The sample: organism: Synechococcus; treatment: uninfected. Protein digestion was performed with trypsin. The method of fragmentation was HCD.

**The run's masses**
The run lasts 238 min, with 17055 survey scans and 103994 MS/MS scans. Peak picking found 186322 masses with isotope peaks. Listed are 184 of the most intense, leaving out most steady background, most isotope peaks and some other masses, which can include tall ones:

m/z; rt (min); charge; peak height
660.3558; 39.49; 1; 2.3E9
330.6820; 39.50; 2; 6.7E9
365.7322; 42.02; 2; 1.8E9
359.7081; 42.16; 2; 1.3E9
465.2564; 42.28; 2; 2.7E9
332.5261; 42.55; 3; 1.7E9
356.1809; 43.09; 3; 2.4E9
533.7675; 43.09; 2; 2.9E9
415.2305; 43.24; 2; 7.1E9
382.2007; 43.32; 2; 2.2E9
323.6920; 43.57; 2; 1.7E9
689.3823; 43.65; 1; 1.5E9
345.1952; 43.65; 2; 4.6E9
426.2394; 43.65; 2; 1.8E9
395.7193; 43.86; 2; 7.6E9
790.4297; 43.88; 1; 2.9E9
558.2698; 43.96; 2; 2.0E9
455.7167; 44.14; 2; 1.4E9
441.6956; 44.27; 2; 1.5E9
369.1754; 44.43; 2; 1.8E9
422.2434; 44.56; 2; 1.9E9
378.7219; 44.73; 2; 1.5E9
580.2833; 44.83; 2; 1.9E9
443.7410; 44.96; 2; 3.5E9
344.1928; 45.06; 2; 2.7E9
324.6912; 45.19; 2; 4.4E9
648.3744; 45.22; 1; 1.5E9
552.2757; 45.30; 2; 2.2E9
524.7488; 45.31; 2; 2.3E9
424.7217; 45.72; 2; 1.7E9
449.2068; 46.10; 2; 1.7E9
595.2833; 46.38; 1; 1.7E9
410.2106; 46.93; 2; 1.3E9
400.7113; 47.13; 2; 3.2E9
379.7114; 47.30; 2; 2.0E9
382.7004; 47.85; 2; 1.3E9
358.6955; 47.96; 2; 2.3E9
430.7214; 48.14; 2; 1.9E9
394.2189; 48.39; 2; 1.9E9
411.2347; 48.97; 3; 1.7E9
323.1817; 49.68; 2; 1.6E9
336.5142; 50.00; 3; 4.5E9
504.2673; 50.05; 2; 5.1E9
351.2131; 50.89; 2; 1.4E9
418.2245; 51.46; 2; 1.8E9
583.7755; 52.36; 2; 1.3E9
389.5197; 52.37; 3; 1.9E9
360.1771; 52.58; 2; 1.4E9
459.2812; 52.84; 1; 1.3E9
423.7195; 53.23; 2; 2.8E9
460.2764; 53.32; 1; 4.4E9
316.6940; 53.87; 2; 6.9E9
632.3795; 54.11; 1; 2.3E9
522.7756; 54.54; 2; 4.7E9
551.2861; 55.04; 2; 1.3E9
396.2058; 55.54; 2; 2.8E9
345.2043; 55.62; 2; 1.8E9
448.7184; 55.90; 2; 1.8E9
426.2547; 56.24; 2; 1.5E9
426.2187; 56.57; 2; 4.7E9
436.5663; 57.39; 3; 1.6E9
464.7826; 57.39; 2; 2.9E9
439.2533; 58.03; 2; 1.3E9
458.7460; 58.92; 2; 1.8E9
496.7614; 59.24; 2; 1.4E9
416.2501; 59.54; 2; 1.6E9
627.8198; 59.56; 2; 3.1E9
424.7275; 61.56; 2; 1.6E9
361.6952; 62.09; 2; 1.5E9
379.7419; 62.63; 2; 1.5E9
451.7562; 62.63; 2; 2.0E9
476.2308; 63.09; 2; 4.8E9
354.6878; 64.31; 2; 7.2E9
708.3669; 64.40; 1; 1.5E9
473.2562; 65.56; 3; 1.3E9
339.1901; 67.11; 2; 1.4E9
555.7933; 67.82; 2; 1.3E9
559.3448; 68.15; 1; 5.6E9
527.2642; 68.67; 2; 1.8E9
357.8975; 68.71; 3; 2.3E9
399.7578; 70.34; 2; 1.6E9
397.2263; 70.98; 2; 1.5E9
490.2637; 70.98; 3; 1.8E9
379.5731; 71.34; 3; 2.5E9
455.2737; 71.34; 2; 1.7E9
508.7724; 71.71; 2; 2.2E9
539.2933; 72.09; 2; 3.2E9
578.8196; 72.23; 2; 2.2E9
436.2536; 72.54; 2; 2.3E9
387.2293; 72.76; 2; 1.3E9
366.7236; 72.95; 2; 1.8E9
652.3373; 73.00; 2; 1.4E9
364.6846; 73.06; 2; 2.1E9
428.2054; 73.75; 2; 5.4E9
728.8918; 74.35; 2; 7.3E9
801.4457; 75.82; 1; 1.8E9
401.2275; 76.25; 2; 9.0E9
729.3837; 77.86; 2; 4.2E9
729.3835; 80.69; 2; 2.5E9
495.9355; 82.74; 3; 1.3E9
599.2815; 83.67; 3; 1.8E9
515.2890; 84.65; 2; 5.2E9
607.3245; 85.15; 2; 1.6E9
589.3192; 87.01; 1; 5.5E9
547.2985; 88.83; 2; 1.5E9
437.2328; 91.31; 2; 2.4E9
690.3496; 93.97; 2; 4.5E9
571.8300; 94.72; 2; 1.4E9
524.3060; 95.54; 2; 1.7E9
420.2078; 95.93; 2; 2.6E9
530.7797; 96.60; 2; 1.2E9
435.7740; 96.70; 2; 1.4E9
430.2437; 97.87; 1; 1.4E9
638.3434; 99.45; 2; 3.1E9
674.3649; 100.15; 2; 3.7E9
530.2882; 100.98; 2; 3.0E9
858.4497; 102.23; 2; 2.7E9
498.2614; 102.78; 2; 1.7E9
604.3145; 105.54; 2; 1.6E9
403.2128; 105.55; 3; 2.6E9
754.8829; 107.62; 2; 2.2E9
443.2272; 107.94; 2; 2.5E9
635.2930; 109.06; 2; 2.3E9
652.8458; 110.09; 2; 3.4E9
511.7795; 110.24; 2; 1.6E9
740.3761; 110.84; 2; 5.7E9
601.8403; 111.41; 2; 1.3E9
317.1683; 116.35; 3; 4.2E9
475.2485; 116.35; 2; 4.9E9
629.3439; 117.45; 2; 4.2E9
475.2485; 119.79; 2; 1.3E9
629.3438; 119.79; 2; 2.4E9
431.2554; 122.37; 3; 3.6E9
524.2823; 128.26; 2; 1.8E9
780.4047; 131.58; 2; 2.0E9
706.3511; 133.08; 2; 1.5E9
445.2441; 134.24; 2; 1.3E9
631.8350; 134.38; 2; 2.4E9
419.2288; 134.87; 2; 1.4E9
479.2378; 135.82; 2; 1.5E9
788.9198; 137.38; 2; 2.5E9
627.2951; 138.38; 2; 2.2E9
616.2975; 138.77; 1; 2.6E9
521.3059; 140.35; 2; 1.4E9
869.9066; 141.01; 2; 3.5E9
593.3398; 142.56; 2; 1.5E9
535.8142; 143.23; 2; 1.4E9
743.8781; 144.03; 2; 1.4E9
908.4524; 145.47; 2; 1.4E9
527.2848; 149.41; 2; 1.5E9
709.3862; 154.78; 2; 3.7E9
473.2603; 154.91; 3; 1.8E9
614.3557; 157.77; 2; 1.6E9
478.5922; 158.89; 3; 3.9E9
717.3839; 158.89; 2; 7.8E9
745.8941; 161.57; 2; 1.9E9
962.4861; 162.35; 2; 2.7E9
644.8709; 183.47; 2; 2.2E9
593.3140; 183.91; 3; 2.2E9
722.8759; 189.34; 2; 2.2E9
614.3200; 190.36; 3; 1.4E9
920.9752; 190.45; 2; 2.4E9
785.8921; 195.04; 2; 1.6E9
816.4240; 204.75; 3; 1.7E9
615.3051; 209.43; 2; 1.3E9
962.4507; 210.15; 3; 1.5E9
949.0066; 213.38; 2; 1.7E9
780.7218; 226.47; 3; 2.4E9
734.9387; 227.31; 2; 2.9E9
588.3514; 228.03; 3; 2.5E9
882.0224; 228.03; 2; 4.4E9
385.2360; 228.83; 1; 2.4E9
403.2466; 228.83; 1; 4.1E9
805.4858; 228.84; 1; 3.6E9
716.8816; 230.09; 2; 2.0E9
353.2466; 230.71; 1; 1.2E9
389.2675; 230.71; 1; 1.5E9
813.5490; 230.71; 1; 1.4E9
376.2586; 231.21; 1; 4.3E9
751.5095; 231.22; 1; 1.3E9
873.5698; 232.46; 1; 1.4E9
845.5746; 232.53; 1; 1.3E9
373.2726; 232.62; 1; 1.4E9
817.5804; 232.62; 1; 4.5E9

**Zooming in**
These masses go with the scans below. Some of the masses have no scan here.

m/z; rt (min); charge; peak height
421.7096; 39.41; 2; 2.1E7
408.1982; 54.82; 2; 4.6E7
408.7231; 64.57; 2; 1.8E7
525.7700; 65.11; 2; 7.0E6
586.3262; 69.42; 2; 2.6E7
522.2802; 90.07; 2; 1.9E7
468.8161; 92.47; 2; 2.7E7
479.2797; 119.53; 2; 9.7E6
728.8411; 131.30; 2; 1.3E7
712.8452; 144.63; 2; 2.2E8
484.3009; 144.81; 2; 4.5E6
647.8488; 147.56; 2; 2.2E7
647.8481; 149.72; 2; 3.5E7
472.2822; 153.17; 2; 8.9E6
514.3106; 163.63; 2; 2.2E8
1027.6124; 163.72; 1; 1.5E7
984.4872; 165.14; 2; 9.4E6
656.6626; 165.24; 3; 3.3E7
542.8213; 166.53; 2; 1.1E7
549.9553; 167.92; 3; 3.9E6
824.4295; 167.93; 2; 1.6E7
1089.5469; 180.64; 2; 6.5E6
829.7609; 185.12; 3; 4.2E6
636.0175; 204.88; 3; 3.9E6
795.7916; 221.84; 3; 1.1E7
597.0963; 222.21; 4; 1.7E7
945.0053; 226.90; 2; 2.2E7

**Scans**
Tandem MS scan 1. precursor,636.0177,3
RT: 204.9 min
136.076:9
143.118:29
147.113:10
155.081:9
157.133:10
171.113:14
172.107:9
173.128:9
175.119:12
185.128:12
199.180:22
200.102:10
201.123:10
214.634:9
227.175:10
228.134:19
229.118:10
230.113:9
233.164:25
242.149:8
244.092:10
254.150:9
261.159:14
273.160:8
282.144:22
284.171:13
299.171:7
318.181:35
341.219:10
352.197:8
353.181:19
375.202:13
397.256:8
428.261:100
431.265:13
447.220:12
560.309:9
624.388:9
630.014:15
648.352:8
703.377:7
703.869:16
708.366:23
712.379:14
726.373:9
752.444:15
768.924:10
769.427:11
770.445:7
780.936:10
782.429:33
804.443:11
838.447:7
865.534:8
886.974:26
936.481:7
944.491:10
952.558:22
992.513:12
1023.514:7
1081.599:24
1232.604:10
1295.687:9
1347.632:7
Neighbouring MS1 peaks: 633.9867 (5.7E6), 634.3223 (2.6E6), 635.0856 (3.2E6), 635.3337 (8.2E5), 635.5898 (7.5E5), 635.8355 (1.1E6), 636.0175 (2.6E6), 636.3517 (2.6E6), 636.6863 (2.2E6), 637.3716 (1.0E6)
Labelled peaks: y1 +K at 147.113; y2 +H at 284.171; y3 +L at 397.256; y5 +NL at 624.388; y6 +Q at 752.444; y7 +L at 865.534; y8 +S at 952.558; y9 +E at 1081.599; y11 +DV at 1295.687; y11(2+) at 648.352; y12(2+) +Q at 712.379; y13(2+) +L at 768.924; y14(2+) +A at 804.443; b2 +QA at 200.102; b3 +V at 299.171; b7 at 726.373; y12-H2O(2+) at 703.377; y12-NH3(2+) at 703.869; b3-NH3 at 282.144; b4-H2O at 352.197; b4-NH3 at 353.181; b7-H2O at 708.366; b9-H2O at 936.481; b10-H2O at 1023.514; a2 at 172.107; prec-H2O(3+) at 630.014; internal AVA at 242.149; internal NLL at 341.219; y13(2+) iso1 at 769.427
Likeliest peptide: QAVALQDVESLQNLLHK - 99%

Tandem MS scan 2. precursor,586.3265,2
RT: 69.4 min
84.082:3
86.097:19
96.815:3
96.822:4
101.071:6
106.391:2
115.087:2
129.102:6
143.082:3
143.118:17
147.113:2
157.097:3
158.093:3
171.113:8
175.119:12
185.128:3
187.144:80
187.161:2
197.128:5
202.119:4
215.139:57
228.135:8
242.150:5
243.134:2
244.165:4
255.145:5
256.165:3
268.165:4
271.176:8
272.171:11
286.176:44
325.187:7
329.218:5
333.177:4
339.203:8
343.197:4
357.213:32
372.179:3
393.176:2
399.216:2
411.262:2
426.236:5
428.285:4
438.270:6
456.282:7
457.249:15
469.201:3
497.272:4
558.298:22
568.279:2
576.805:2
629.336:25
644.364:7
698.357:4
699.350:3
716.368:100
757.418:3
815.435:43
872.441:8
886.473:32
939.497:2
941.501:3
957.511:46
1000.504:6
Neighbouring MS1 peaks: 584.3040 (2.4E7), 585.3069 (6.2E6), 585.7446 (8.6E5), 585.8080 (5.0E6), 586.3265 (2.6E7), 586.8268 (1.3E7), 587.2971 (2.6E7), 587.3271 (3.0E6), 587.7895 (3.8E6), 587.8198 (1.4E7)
Labelled peaks: y1 +R at 175.119; y2 +P at 272.171; y4 +GQ at 457.249; y5 +T at 558.298; y6 +A at 629.336; y7 +S at 716.368; y8 +V at 815.435; y9 +A at 886.473; y10 +A at 957.511; b2 +TL at 215.139; b3 +A at 286.176; b4 +A at 357.213; b5 +V at 456.282; y1-NH3 at 158.093; y2-NH3 at 255.145; y7-H2O at 698.357; y8-H2O(2+) at 399.216; y10-H2O at 939.497; b2-H2O at 197.128; b3-H2O at 268.165; b4-H2O at 339.203; b5-H2O at 438.270; a2 at 187.144; a4 at 329.218; a5 at 428.285; internal AA-CO at 115.087; internal AA at 143.082; internal AV-CO at 143.118; internal AV at 171.113; internal LA at 185.128; internal AAV at 242.150; internal LAA at 256.165; imm L/I at 86.097; imm Q at 101.071
Likeliest peptide: TLAAVSATGQPR - 99%

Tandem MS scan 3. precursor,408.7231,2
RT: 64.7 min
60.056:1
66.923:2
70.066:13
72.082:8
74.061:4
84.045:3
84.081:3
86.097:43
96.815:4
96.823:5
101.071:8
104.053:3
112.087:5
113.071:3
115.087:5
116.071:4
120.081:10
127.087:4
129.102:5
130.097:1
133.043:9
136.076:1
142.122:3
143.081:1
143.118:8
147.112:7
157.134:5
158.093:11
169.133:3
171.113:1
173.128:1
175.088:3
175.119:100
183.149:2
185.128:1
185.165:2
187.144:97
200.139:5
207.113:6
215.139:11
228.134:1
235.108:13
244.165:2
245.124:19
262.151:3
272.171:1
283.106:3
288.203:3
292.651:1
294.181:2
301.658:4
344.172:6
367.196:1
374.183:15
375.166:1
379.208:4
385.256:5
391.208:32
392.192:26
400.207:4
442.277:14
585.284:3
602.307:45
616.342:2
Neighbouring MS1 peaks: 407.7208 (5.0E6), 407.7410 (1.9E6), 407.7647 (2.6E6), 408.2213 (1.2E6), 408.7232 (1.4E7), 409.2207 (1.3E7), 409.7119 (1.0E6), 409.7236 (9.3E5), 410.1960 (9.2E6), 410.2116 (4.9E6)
Labelled peaks: y1 +R at 175.119; y2 +L at 288.203; y3 +P at 385.256; y4 +G at 442.277; y5 +C[Carbamidomethyl] at 602.307; y5(2+) at 301.658; b2 +TI at 215.139; b3 +C[Carbamidomethyl] at 375.166; y1-NH3 at 158.093; y5-NH3 at 585.284; a1 at 74.061; a2 at 187.144; prec-NH3(2+) at 400.207; imm P at 70.066; imm L/I at 86.097; imm R-NH3 at 112.087; imm C(cam) at 133.043
Likeliest peptide: TIC[Carbamidomethyl]GPLR - 95%

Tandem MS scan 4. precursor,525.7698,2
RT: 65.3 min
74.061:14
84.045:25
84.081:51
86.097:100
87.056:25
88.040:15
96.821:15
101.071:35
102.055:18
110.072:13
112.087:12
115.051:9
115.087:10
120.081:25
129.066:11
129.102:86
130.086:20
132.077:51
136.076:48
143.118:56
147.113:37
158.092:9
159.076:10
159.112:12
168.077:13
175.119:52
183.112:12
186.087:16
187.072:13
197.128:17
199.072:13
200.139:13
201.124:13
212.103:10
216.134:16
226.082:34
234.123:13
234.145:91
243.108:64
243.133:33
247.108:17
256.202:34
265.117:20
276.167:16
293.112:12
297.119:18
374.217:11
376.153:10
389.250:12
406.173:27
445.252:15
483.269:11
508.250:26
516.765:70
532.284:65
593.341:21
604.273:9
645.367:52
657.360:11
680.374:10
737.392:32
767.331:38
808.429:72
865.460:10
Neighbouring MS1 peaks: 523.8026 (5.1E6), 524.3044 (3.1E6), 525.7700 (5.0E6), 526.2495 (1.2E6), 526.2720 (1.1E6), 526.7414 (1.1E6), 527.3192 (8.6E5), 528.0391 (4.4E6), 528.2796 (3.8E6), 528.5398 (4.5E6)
Labelled peaks: y1 +R at 175.119; y3 +AQ at 374.217; y4 +A at 445.252; y5 +S at 532.284; y6 +L at 645.367; y7 +Y at 808.429; b2 +NQ at 243.108; b3 +Y at 406.173; y1-NH3 at 158.092; b2-NH3 at 226.082; a1 at 87.056; prec-H2O(2+) at 516.765; imm Q-NH3 at 84.045; imm L/I at 86.097; imm Q at 101.071; imm R-NH3 at 112.087; imm Y at 136.076
Likeliest peptide: NQYLSAAQR - 99%

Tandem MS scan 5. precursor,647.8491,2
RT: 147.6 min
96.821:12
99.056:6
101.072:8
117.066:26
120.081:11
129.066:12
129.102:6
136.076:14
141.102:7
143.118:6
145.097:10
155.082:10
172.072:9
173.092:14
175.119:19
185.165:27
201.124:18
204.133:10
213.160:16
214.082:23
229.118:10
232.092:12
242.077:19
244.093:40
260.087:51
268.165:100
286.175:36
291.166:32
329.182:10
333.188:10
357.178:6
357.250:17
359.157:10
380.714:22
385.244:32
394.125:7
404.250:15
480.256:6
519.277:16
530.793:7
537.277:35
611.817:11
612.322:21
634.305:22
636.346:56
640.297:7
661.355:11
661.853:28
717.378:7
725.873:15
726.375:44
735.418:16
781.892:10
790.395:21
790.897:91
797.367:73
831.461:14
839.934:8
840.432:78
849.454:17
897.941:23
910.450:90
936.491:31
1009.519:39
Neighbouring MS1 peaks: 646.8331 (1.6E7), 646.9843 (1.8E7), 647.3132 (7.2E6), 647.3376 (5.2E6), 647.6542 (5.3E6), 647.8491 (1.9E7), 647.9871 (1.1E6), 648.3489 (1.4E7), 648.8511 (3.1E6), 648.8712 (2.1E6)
Labelled peaks: none made
Likeliest peptide: no confident match

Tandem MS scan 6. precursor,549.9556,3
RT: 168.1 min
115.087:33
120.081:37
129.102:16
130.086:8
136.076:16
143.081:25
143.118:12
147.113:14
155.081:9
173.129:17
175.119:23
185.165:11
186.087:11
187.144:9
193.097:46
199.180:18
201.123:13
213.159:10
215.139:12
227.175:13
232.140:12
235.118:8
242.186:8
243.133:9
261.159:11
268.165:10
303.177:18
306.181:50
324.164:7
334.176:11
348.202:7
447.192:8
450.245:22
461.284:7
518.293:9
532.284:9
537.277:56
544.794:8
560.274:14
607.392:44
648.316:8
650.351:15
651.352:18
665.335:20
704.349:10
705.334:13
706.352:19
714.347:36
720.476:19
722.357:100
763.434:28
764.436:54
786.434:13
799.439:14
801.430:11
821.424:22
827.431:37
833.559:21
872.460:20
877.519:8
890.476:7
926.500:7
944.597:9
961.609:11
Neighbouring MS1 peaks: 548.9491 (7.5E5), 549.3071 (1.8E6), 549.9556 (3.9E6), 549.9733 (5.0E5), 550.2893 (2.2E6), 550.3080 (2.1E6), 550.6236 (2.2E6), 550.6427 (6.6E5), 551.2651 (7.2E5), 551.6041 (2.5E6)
Labelled peaks: y1 +R at 175.119; y2 +G at 232.140; y3 +A at 303.177; y4 +F at 450.245; y5 +S at 537.277; y6 +Q at 665.335; y7 +G at 722.357; y8 +V at 821.424; y11(2+) +PGL at 544.794; b2 +LE at 243.133; b4 +GM[Oxidation] at 447.192; b5 +L at 560.274; b7 +PG at 714.347; b8 +L at 827.431; b9 +V at 926.500; y6-H2O(2+) at 324.164; y7-H2O at 704.349; y7-NH3 at 705.334; b7-CH4SO at 650.351; b8-CH4SO at 763.434; a2 at 215.139; a8 at 799.439; internal PG at 155.081; internal LV-CO at 185.165; internal GQ at 186.087; internal LV at 213.159; internal LPG at 268.165; imm F at 120.081
Likeliest peptide: LEGM[Oxidation]LPGLVGQSFAGR - 99%

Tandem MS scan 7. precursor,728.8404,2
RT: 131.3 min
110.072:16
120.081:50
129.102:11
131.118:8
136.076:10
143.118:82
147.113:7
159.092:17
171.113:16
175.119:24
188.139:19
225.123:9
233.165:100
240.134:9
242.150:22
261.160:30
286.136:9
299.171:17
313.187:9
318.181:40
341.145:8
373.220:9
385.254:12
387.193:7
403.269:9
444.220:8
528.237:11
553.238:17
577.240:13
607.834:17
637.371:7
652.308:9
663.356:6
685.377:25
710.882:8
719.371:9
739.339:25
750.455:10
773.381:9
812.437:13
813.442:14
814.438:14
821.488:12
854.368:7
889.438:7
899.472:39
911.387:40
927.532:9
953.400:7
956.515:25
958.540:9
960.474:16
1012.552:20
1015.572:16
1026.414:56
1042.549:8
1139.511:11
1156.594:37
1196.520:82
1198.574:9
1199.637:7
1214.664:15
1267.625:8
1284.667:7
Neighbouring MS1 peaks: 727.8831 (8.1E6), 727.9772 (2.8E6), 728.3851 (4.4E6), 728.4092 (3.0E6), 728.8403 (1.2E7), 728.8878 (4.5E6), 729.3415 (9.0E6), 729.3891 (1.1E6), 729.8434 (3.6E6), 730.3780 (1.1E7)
Labelled peaks: y1 +R at 175.119; y4 +TM[Dioxidation]N at 553.238; y5 +V at 652.308; y6 +S at 739.339; y7 +D at 854.368; y8 +G at 911.387; y9 +D at 1026.414; y11 +GL at 1196.520; b2 +FI at 261.160; b3 +G at 318.181; a2 at 233.165; internal IG-CO at 143.118; internal IG at 171.113; imm F at 120.081
Likeliest peptide: FIGLDGDSVTM[Dioxidation]NR - 85%

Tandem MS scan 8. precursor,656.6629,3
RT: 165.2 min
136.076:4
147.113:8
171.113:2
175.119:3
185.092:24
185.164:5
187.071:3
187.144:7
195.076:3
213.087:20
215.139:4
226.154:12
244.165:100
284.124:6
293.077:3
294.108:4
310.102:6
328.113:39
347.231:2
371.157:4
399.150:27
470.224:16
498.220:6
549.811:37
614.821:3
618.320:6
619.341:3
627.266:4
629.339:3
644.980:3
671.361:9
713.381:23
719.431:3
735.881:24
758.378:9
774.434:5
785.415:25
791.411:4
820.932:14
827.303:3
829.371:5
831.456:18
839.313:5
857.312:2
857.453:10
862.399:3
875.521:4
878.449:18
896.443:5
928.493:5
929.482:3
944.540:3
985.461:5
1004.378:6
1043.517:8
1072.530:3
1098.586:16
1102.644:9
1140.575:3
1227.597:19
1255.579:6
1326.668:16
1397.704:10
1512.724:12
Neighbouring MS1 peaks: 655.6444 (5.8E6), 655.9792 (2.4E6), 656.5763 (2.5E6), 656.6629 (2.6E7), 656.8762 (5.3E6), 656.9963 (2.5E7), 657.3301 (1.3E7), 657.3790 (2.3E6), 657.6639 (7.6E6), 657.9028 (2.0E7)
Labelled peaks: y1 +K at 147.113; y2 +P at 244.165; y7 at 713.381; y10 +PFD at 1072.530; y11(2+) +R at 614.821; y12(2+) +L at 671.361; y13(2+) +E at 735.881; y14(2+) +V at 785.415; y15(2+) +A at 820.932; y16(2+) +D at 878.449; y17(3+) +P at 618.320; b2 +DP at 213.087; b3 +D at 328.113; b4 +A at 399.150; b5 +V at 498.220; b6 +E at 627.266; b8 +LR at 896.443; b10 +PF at 1140.575; y2-H2O at 226.154; b2-H2O at 195.076; b3-H2O at 310.102; a2 at 185.092; a4 at 371.157; a5 at 470.224; internal AV at 171.113; internal DA at 187.071; internal PDA at 284.124
Likeliest peptide: DPDAVELRPFDPSGLDPK - 99%

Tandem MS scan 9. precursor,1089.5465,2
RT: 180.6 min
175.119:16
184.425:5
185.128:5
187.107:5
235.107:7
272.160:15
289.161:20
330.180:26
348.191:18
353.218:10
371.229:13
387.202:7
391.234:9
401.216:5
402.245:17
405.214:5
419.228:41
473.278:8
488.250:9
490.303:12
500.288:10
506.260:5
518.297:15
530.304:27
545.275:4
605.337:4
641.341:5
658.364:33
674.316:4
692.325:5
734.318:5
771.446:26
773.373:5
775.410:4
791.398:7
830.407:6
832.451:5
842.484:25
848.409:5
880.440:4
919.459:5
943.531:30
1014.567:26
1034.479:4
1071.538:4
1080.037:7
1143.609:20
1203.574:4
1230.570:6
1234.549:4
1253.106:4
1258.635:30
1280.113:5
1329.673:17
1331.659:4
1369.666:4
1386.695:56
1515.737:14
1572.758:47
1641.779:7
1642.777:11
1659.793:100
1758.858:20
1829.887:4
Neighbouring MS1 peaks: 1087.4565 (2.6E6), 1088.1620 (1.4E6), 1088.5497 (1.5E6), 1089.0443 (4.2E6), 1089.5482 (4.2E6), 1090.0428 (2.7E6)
Labelled peaks: none made
Likeliest peptide: no confident match

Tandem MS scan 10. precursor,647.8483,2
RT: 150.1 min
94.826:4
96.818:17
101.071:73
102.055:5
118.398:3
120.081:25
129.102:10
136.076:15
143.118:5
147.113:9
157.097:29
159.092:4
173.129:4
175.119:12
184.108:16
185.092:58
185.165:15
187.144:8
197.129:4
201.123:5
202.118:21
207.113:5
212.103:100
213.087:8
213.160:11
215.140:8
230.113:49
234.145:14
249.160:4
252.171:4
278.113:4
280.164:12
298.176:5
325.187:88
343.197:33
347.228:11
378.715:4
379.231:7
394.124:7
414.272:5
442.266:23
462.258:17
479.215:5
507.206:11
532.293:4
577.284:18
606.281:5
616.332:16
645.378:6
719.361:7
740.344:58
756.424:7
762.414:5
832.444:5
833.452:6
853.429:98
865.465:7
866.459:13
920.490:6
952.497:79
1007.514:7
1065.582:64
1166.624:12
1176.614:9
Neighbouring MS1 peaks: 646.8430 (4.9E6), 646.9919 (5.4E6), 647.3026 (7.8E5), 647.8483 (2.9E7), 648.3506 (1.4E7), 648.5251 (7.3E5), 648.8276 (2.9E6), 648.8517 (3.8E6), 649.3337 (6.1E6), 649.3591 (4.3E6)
Labelled peaks: y1 +K at 147.113; y2 +S at 234.145; y3 +L at 347.228; y4 +D at 462.258; y5 +D at 577.284; y6 +Y at 740.344; y7 +I at 853.429; y8 +V at 952.497; y9 +L at 1065.582; y10 +T at 1166.624; b2 +[Carbamidomethyl]-AT at 230.113; b3 +L at 343.197; b4 +V at 442.266; y1-H2O at 129.102; b2-H2O at 212.103; b3-H2O at 325.187; a1 at 101.071; a2 at 202.118; a4 at 414.272; internal LS-CO at 173.129; internal LV-CO at 185.165; internal TL-CO at 187.144; internal TL-H2O at 197.129; internal LS at 201.123; internal LV at 213.160; internal TL at 215.140; internal YDD at 394.124; internal IYDD at 507.206; imm Y at 136.076
Likeliest peptide: [Carbamidomethyl]-ATLVIYDDLSK - 85%

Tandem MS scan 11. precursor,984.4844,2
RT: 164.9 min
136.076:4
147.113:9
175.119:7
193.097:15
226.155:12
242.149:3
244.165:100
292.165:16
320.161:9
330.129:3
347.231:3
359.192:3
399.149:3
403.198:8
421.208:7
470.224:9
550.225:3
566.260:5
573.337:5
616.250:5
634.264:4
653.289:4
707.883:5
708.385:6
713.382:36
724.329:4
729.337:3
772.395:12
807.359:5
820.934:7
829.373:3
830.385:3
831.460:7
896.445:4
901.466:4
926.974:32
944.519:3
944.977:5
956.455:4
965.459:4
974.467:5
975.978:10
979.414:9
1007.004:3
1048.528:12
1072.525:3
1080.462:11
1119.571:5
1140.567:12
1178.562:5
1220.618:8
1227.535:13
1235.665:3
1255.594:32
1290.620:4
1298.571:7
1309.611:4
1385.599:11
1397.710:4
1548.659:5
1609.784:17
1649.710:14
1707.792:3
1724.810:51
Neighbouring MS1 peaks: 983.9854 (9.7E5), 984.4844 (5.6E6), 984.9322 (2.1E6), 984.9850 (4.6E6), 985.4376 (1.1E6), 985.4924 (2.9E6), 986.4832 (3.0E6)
Same neutral mass as scan 8, at another charge and at about the same time. Recurring here: that scan's b4, b8, b10, y1, y2, y7, y10 and y15(2+).
Labelled peaks: y1 +K at 147.113; y2 +P at 244.165; y3 +D at 359.192; y7 at 713.382; y10 +PFD at 1072.525; y15(2+) at 820.934; y17(2+) +PD at 926.974; b4 at 399.149; b8 at 896.445; b10 +PF at 1140.567; b11 +D at 1255.594; b15 at 1609.784; b16 +D at 1724.810; y2-H2O at 226.155; b16-NH3 at 1707.792; prec-NH3(2+) at 975.978; internal PSGLD at 470.224
Likeliest peptide: DPDAVELRPFDPSGLDPK - 99%

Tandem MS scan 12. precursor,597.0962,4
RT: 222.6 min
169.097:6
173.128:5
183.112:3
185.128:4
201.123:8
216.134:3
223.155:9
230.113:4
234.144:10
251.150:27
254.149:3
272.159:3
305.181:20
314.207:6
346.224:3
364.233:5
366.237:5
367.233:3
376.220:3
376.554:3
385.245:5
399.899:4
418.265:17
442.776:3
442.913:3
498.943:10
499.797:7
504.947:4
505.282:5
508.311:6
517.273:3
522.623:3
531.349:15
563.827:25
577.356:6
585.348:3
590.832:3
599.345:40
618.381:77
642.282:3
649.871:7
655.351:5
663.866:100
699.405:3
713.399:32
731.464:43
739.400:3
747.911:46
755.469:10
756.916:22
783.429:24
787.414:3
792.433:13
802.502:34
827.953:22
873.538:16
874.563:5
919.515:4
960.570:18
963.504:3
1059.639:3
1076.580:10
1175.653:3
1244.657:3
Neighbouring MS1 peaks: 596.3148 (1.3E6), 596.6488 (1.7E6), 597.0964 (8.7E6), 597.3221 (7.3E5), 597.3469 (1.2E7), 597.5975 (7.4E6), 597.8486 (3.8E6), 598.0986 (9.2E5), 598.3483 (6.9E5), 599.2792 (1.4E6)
Labelled peaks: y2 +SK at 234.144; y3 +A at 305.181; y4 +I at 418.265; y5 +L at 531.349; y6 +S at 618.381; y7 +I at 731.464; y7(2+) at 366.237; y8 +A at 802.502; y9 +A at 873.538; y10 +S at 960.570; y11 +V at 1059.639; b2 +HL at 251.150; b3 +L at 364.233; b5 +GR at 577.356; b8(2+) +PPI at 442.776; b9(2+) +N at 499.797; b10(2+) +Q at 563.827; b10(3+) at 376.220; b11(2+) +A at 599.345; b11(3+) at 399.899; b12(2+) +E at 663.866; b12(3+) at 442.913; b13(2+) +V at 713.399; b14(2+) +S at 756.916; b14(3+) at 504.947; b15(2+) +A at 792.433; b16(2+) +A at 827.953; y2-H2O at 216.134; y4-NH3(2+) at 201.123; b3-H2O at 346.224; b11-NH3(2+) at 590.832; b12-NH3(2+) at 655.351; b14-H2O(2+) at 747.911; b15-H2O(2+) at 783.429; a2 at 223.155; internal AI at 185.128; internal SAA at 230.113; internal AIS-H2O at 254.149; internal AIS at 272.159; internal ISL at 314.207; internal AISL at 385.245; b10(3+) iso1 at 376.554; b14(3+) iso1 at 505.282
Likeliest peptide: HLLGRPPINQAEVSAAISLIASK - 99%

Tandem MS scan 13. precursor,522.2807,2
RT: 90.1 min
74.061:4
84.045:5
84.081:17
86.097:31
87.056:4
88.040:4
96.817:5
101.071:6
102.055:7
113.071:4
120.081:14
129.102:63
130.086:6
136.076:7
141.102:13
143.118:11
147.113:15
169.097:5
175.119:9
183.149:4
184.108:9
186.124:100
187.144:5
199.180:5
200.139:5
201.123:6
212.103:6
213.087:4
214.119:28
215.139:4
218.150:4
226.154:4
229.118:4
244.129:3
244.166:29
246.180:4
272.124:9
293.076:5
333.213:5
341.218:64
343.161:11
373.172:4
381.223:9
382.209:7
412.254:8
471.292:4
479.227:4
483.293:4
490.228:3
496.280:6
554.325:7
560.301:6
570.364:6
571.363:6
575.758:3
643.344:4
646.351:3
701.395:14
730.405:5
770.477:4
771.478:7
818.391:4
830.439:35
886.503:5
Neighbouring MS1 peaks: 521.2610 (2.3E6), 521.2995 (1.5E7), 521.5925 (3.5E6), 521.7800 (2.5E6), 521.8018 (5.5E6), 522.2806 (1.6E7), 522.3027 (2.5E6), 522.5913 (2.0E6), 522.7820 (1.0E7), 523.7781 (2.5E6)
Labelled peaks: y1 +K at 147.113; y2 +P at 244.166; y3 +P at 341.218; y4 +A at 412.254; y5 +A at 483.293; y6 +A at 554.325; y7 +F at 701.395; y8 +E at 830.439; b2 +[Carbamidomethyl]-GV at 214.119; b3 +E at 343.161; b4 +F at 490.228; y1-H2O at 129.102; y1-NH3 at 130.086; y2-H2O at 226.154; a1 at 87.056; a2 at 186.124; internal AP-CO at 141.102; internal AP at 169.097; internal VE-CO at 201.123; internal VE at 229.118; imm E-H2O at 84.045; imm K-NH3 at 84.081; imm E at 102.055; imm F at 120.081
Likeliest peptide: [Carbamidomethyl]-GVEFAAAPPK - 70%

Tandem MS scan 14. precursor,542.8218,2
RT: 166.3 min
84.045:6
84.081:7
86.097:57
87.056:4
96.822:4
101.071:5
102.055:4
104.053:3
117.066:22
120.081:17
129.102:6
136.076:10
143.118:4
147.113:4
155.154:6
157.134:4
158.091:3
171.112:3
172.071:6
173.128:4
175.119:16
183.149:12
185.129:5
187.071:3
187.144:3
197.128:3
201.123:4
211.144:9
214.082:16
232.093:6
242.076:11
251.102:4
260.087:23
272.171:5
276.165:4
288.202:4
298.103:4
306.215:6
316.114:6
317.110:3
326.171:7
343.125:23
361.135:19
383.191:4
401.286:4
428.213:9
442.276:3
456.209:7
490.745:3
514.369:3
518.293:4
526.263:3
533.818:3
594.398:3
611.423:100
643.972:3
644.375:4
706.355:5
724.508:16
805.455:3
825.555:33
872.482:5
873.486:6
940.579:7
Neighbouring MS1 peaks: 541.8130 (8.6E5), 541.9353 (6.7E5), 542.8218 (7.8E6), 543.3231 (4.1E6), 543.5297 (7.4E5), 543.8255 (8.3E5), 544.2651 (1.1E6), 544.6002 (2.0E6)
Labelled peaks: y1 +R at 175.119; y2 +L at 288.202; y3 +L at 401.286; y4 +L at 514.369; y5 +P at 611.423; y5(2+) at 306.215; y6 +L at 724.508; y7 +T at 825.555; y8 +D at 940.579; b2 +[Carbamidomethyl]-SD at 260.087; b3 +T at 361.135; y1-NH3 at 158.091; y5-NH3 at 594.398; b2-H2O at 242.076; b3-H2O at 343.125; b4-H2O at 456.209; a1 at 117.066; a2 at 232.093; prec-H2O(2+) at 533.818; internal LP-CO at 183.149; internal LP at 211.144; imm L/I at 86.097
Likeliest peptide: [Carbamidomethyl]-SDTLPLLLR - 85%

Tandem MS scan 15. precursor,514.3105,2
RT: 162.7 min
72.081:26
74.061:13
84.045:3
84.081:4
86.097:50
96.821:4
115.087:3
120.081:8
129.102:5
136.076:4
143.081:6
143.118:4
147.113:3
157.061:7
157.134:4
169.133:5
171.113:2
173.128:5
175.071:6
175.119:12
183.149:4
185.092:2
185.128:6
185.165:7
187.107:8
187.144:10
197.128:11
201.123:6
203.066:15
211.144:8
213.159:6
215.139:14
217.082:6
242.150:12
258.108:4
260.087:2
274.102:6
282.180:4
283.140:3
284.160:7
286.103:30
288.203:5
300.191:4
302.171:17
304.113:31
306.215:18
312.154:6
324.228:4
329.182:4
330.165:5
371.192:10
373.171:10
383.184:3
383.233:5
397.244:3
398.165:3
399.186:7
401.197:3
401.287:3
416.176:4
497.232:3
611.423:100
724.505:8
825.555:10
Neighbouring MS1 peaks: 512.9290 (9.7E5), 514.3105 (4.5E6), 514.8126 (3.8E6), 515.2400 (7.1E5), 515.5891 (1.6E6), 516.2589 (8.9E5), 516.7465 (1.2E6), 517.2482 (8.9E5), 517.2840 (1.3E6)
Against scan 14, this peptide measures about 57.02 Da lighter. Recurring here: scan 14's y1, y2, y3, y5, y5(2+), y6 and y7. Shifted by that mass: scan 14's b2 to 203.066, b3 to 304.113.
Labelled peaks: y1 +R at 175.119; y2 +L at 288.203; y3 +L at 401.287; y5 +PL at 611.423; y5(2+) at 306.215; y6 +L at 724.505; y7 +T at 825.555; b2 +SD at 203.066; b3 +T at 304.113; b3-H2O at 286.103; b4-H2O at 399.186; a2 at 175.071; internal LP-CO at 183.149; internal TL-CO at 187.144; internal TL-H2O at 197.128; internal LP at 211.144; internal TL at 215.139; internal DT at 217.082; internal DTL-H2O at 312.154; internal LPL at 324.228; internal DTL at 330.165; imm T at 74.061; imm L/I at 86.097
Likeliest peptide: SDTLPLLLR - 99%

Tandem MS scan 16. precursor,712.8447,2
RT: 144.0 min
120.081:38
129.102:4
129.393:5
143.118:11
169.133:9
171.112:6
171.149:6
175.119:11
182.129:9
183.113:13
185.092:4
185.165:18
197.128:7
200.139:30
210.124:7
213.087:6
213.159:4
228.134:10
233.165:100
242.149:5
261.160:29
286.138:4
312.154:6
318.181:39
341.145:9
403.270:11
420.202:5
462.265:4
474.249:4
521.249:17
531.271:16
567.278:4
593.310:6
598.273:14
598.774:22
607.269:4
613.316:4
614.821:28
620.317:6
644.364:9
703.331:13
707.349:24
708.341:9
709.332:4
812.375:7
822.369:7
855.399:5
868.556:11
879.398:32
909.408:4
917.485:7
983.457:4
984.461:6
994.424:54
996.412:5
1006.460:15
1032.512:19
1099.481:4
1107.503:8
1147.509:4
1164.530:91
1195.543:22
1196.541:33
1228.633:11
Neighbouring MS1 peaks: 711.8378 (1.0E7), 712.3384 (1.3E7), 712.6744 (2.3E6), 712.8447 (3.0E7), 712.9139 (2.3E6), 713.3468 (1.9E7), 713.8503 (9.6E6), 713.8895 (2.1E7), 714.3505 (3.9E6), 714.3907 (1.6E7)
Relative to scan 7, the neutral mass is about 31.99 Da lighter. The peaks in common include that scan's b2, b3 and y1. Moved by the same mass: scan 7's y4 to 521.249, y5 to 620.317, y6 to 707.349, y7 to 822.369, y8 to 879.398.
Labelled peaks: y1 +R at 175.119; y3 +MN at 420.202; y4 +T at 521.249; y5 +V at 620.317; y6 +S at 707.349; y7 +D at 822.369; y8 +G at 879.398; y9 +D at 994.424; y10 +L at 1107.503; y11 +G at 1164.530; b2 +FI at 261.160; b3 +G at 318.181; y11-NH3 at 1147.509; a2 at 233.165; internal IG-CO at 143.118; internal IG at 171.112; internal GLD at 286.138; imm F at 120.081
Likeliest peptide: FIGLDGDSVTMNR - 99%

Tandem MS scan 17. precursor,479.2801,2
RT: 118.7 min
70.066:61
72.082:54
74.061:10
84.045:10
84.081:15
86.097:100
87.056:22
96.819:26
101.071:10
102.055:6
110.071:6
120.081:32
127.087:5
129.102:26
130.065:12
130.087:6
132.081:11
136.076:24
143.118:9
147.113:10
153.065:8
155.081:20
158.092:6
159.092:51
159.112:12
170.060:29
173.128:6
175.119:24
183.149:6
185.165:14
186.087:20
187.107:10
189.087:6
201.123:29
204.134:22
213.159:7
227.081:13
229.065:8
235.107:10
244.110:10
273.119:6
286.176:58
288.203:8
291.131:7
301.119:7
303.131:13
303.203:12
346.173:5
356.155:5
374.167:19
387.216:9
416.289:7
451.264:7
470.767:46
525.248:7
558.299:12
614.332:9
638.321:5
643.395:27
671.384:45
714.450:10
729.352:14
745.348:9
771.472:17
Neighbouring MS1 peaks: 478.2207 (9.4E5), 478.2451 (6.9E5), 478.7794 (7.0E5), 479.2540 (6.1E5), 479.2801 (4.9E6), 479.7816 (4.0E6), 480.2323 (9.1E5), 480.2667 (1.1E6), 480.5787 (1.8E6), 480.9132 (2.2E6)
Labelled peaks: y1 +K at 147.113; y2 +G at 204.134; y3 +V at 303.203; y4 +L at 416.289; y8 at 714.450; y9 +G at 771.472; b2 +WG at 244.110; y1-H2O at 129.102; y1-NH3 at 130.087; y2-NH3 at 187.107; y3-NH3 at 286.176; prec-NH3(2+) at 470.767; internal GAG at 186.087; imm V at 72.082; imm K-NH3 at 84.081; imm L/I at 86.097; imm W at 159.092
Likeliest peptide: WGAGAVLVGK - 99%

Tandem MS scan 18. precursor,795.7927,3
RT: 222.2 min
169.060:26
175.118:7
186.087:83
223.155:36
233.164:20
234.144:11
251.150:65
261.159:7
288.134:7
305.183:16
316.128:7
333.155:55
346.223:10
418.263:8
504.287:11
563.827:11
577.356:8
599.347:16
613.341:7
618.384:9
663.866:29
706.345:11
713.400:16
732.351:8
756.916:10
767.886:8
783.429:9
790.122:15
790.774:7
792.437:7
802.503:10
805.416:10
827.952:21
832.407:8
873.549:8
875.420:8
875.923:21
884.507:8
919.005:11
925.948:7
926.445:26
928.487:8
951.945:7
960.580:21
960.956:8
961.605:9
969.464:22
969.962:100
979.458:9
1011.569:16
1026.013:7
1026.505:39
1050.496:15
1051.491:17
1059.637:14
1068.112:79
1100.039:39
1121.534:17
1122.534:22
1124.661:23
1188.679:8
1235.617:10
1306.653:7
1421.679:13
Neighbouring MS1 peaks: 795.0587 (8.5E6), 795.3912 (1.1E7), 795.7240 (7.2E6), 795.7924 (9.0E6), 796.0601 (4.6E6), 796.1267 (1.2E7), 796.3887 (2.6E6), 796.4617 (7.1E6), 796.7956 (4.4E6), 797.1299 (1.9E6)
Same neutral mass as scan 12, at another charge and at about the same time. Recurring here: scan 12's y2, y3, y4, y6, y8, y9, y10 and y11.
Labelled peaks: y2 +SK at 234.144; y3 +A at 305.183; y4 +I at 418.263; y6 +SL at 618.384; y8 +AI at 802.503; y9 +A at 873.549; y10 +S at 960.580; y11 +V at 1059.637; y12 +E at 1188.679; y20(2+) at 1011.569; y21(2+) +L at 1068.112; y22(2+) +L at 1124.661; b2 +HL at 251.150; b5 +LGR at 577.356; b10(2+) at 563.827; b11(2+) +A at 599.347; b12(2+) +E at 663.866; b13(2+) +V at 713.400; b14(2+) +S at 756.916; b15(2+) +A at 792.437; b16(2+) +A at 827.952; b17(2+) +I at 884.507; b3-H2O at 346.223; b15-H2O(2+) at 783.429; b18-H2O(2+) at 919.005; a2 at 223.155; prec-NH3(3+) at 790.122
Likeliest peptide: HLLGRPPINQAEVSAAISLIASK - 99%

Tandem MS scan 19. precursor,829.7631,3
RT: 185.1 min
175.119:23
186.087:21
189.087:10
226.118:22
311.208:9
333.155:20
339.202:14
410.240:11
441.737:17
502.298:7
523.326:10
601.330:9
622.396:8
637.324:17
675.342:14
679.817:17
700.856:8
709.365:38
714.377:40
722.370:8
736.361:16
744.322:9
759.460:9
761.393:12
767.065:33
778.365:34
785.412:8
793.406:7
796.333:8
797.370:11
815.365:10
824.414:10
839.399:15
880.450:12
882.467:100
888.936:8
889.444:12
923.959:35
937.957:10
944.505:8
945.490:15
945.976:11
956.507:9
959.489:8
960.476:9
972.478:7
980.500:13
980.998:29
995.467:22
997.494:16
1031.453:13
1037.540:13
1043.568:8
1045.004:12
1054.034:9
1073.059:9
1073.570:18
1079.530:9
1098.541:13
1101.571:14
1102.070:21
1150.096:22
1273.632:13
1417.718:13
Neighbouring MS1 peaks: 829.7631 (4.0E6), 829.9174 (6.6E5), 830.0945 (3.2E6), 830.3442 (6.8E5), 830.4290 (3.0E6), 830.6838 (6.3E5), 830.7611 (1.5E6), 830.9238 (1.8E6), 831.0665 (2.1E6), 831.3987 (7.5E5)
Labelled peaks: y1 +R at 175.119; y4 +DLV at 502.298; y6 +PD at 714.377; y7 +A at 785.412; y8 +P at 882.467; y8(2+) at 441.737; y9 +D at 997.494; y10 +T at 1098.541; y14(2+) at 839.399; y15(2+) +V at 888.936; y17(2+) +AL at 980.998; y18(2+) +L at 1037.540; y19(2+) +A at 1073.059; y20(2+) +G at 1101.571; y21(2+) +P at 1150.096; y21(3+) at 767.065; b2 +ST at 189.087; y17-NH3(2+) at 972.478; internal PGA at 226.118; internal PGAL at 339.202; internal PGALA at 410.240; internal PGALAL at 523.326; y15(2+) iso1 at 889.444; y19(2+) iso1 at 1073.570; y20(2+) iso1 at 1102.070
Likeliest peptide: STPGALALVHWQQTDPAPDDLVR - 90%

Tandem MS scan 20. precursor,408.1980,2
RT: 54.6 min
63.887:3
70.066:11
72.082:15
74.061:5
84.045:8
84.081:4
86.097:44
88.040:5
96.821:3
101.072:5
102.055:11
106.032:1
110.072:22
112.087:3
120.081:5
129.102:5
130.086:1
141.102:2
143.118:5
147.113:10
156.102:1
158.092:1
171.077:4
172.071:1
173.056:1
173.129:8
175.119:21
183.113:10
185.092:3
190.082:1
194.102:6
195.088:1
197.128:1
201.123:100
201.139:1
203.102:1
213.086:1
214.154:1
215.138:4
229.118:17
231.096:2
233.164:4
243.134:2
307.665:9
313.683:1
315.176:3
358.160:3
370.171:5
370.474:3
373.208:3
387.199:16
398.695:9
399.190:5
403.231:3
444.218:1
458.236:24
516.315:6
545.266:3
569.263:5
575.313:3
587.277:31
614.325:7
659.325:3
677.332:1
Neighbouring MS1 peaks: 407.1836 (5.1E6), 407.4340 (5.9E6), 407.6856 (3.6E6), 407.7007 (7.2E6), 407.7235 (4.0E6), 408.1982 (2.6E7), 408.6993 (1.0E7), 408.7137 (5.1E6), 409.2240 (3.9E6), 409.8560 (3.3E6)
Labelled peaks: y1 +R at 175.119; y3 +PD at 387.199; y4 +A at 458.236; y5 +E at 587.277; b2 +DL at 229.118; b3 +E at 358.160; y1-NH3 at 158.092; y3-NH3 at 370.171; y5-H2O at 569.263; a1 at 88.040; a2 at 201.123; prec-H2O(2+) at 399.190; internal PD-CO at 185.092; internal PD at 213.086; internal LE-CO at 215.138; internal LE at 243.134; imm P at 70.066; imm E-H2O at 84.045; imm L/I at 86.097; imm E at 102.055; imm R-NH3 at 112.087
Likeliest peptide: DLEAPDR - 95%

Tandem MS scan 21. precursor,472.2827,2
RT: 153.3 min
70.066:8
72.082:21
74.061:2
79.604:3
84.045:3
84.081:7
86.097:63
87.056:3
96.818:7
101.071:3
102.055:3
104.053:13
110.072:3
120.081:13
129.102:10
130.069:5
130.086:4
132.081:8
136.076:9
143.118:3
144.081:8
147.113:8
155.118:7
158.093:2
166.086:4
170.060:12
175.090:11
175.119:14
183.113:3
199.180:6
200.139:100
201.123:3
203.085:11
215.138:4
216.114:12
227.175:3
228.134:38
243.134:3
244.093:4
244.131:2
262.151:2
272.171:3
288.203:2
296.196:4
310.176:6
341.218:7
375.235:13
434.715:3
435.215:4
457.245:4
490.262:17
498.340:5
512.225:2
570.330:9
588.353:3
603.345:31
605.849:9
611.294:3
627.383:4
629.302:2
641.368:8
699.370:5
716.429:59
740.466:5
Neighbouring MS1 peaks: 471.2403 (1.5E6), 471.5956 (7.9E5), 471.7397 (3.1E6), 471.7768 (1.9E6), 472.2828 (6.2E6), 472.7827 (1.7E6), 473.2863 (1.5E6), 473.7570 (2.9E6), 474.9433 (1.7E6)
Labelled peaks: y1 +R at 175.119; y2 +L at 288.203; y3 +S at 375.235; y4 +D at 490.262; y5 +L at 603.345; y6 +L at 716.429; b2 +IN at 228.134; b3 +L at 341.218; y1-NH3 at 158.093; a2 at 200.139; internal SL-H2O at 183.113; internal LL-CO at 199.180; internal SL at 201.123; internal LL at 227.175; imm L/I at 86.097; imm N at 87.056
Likeliest peptide: INLLDSLR - 99%

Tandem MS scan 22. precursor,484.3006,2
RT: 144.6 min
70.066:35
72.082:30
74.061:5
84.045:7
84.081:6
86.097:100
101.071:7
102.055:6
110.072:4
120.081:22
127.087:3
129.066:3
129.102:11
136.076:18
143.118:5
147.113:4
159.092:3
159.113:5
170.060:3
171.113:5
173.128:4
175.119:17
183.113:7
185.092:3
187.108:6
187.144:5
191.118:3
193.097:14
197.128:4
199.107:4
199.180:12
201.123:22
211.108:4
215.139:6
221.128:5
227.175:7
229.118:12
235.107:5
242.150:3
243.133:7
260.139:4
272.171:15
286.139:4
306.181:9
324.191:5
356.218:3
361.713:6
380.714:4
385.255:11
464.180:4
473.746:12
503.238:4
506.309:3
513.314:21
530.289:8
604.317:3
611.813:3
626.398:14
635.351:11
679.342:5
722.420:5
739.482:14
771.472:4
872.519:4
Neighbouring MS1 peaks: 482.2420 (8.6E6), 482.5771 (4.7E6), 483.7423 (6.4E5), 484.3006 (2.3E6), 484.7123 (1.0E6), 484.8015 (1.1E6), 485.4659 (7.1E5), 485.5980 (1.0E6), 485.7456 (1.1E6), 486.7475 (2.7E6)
Labelled peaks: y1 +R at 175.119; y2 +P at 272.171; y3 +L at 385.255; y4 +Q at 513.314; y5 +L at 626.398; y6 +L at 739.482; b2 +EV at 229.118; b2-H2O at 211.108; b3-H2O at 324.191; a1 at 102.055; a2 at 201.123; internal LL-CO at 199.180; internal LL at 227.175; internal LQ at 242.150; imm P at 70.066; imm V at 72.082; imm E-H2O at 84.045; imm L/I at 86.097; imm Q at 101.071
Likeliest peptide: EVLLQLPR - 99%

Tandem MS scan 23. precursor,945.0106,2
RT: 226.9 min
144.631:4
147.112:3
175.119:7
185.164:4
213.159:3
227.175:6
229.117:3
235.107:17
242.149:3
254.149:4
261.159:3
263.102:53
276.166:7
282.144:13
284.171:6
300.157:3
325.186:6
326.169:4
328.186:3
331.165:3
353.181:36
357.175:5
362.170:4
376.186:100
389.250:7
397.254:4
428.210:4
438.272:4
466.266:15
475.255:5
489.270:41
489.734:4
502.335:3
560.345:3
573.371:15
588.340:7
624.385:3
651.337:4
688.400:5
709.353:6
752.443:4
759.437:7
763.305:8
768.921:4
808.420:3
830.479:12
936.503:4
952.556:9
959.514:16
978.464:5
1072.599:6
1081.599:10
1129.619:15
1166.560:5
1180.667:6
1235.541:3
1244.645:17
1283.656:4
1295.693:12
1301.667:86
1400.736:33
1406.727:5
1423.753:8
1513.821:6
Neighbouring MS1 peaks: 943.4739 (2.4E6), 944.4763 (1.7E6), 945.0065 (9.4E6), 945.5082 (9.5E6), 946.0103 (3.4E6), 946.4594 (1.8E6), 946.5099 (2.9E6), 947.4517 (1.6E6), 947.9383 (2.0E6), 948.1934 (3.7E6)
Against scan 1, this peptide measures about 17.02 Da lighter. Shared peaks include that scan's y2, y3, y5, y6, y8, y9, y11 and y13(2+). Moved by the same mass: scan 1's b3 to 282.144, b7 to 709.353.
Labelled peaks: y1 +K at 147.112; y2 +H at 284.171; y3 +L at 397.254; y5 +NL at 624.385; y6 +Q at 752.443; y8 +SL at 952.556; y9 +E at 1081.599; y10 +V at 1180.667; y11 +D at 1295.693; y12 +Q at 1423.753; y13(2+) +L at 768.921; b3 +[Gln->pyro-Glu]-QAV at 282.144; b4 +A at 353.181; b5 +L at 466.266; b7 +QD at 709.353; b8 +V at 808.420; y12-NH3 at 1406.727; a3 at 254.149; a4 at 325.186; a5 at 438.272; prec-NH3(2+) at 936.503; internal AVA at 242.149; internal LQD at 357.175; internal ALQD at 428.210
Likeliest peptide: [Gln->pyro-Glu]-QAVALQDVESLQNLLHK - 99%
Probably co-isolated: DFLLVGNGLEAADALITR (2+, m/z 944.51): y1 at 175.119; b2 at 263.102; y2 at 276.166; b3 at 376.186; y3 at 389.250; b4 at 489.270; y4 at 502.335; y5 at 573.371; b5 at 588.340; y6 at 688.400; y7 at 759.437; y9 at 959.514; y10 at 1072.599; y11 at 1129.619

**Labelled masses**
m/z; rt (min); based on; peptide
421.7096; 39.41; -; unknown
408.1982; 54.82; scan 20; DLEAPDR
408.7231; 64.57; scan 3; TIC[Carbamidomethyl]GPLR
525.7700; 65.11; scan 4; NQYLSAAQR
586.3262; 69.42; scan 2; TLAAVSATGQPR
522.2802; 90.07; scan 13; [Carbamidomethyl]-GVEFAAAPPK (uncertain)
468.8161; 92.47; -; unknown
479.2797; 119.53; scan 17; WGAGAVLVGK
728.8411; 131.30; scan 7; FIGLDGDSVTM[Dioxidation]NR
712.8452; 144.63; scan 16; FIGLDGDSVTMNR
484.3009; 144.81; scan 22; EVLLQLPR
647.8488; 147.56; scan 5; unknown
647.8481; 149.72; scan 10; [Carbamidomethyl]-ATLVIYDDLSK
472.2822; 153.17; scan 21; INLLDSLR
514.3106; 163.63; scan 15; SDTLPLLLR
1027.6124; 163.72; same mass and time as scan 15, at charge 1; SDTLPLLLR
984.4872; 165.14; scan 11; DPDAVELRPFDPSGLDPK
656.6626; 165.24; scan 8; DPDAVELRPFDPSGLDPK
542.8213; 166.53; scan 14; [Carbamidomethyl]-SDTLPLLLR
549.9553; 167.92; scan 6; LEGM[Oxidation]LPGLVGQSFAGR
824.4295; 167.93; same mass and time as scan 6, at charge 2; LEGM[Oxidation]LPGLVGQSFAGR
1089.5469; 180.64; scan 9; unknown
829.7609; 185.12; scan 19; STPGALALVHWQQTDPAPDDLVR
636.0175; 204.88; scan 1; QAVALQDVESLQNLLHK
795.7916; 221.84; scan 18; HLLGRPPINQAEVSAAISLIASK
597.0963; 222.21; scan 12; HLLGRPPINQAEVSAAISLIASK
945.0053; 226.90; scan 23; [Gln->pyro-Glu]-QAVALQDVESLQNLLHK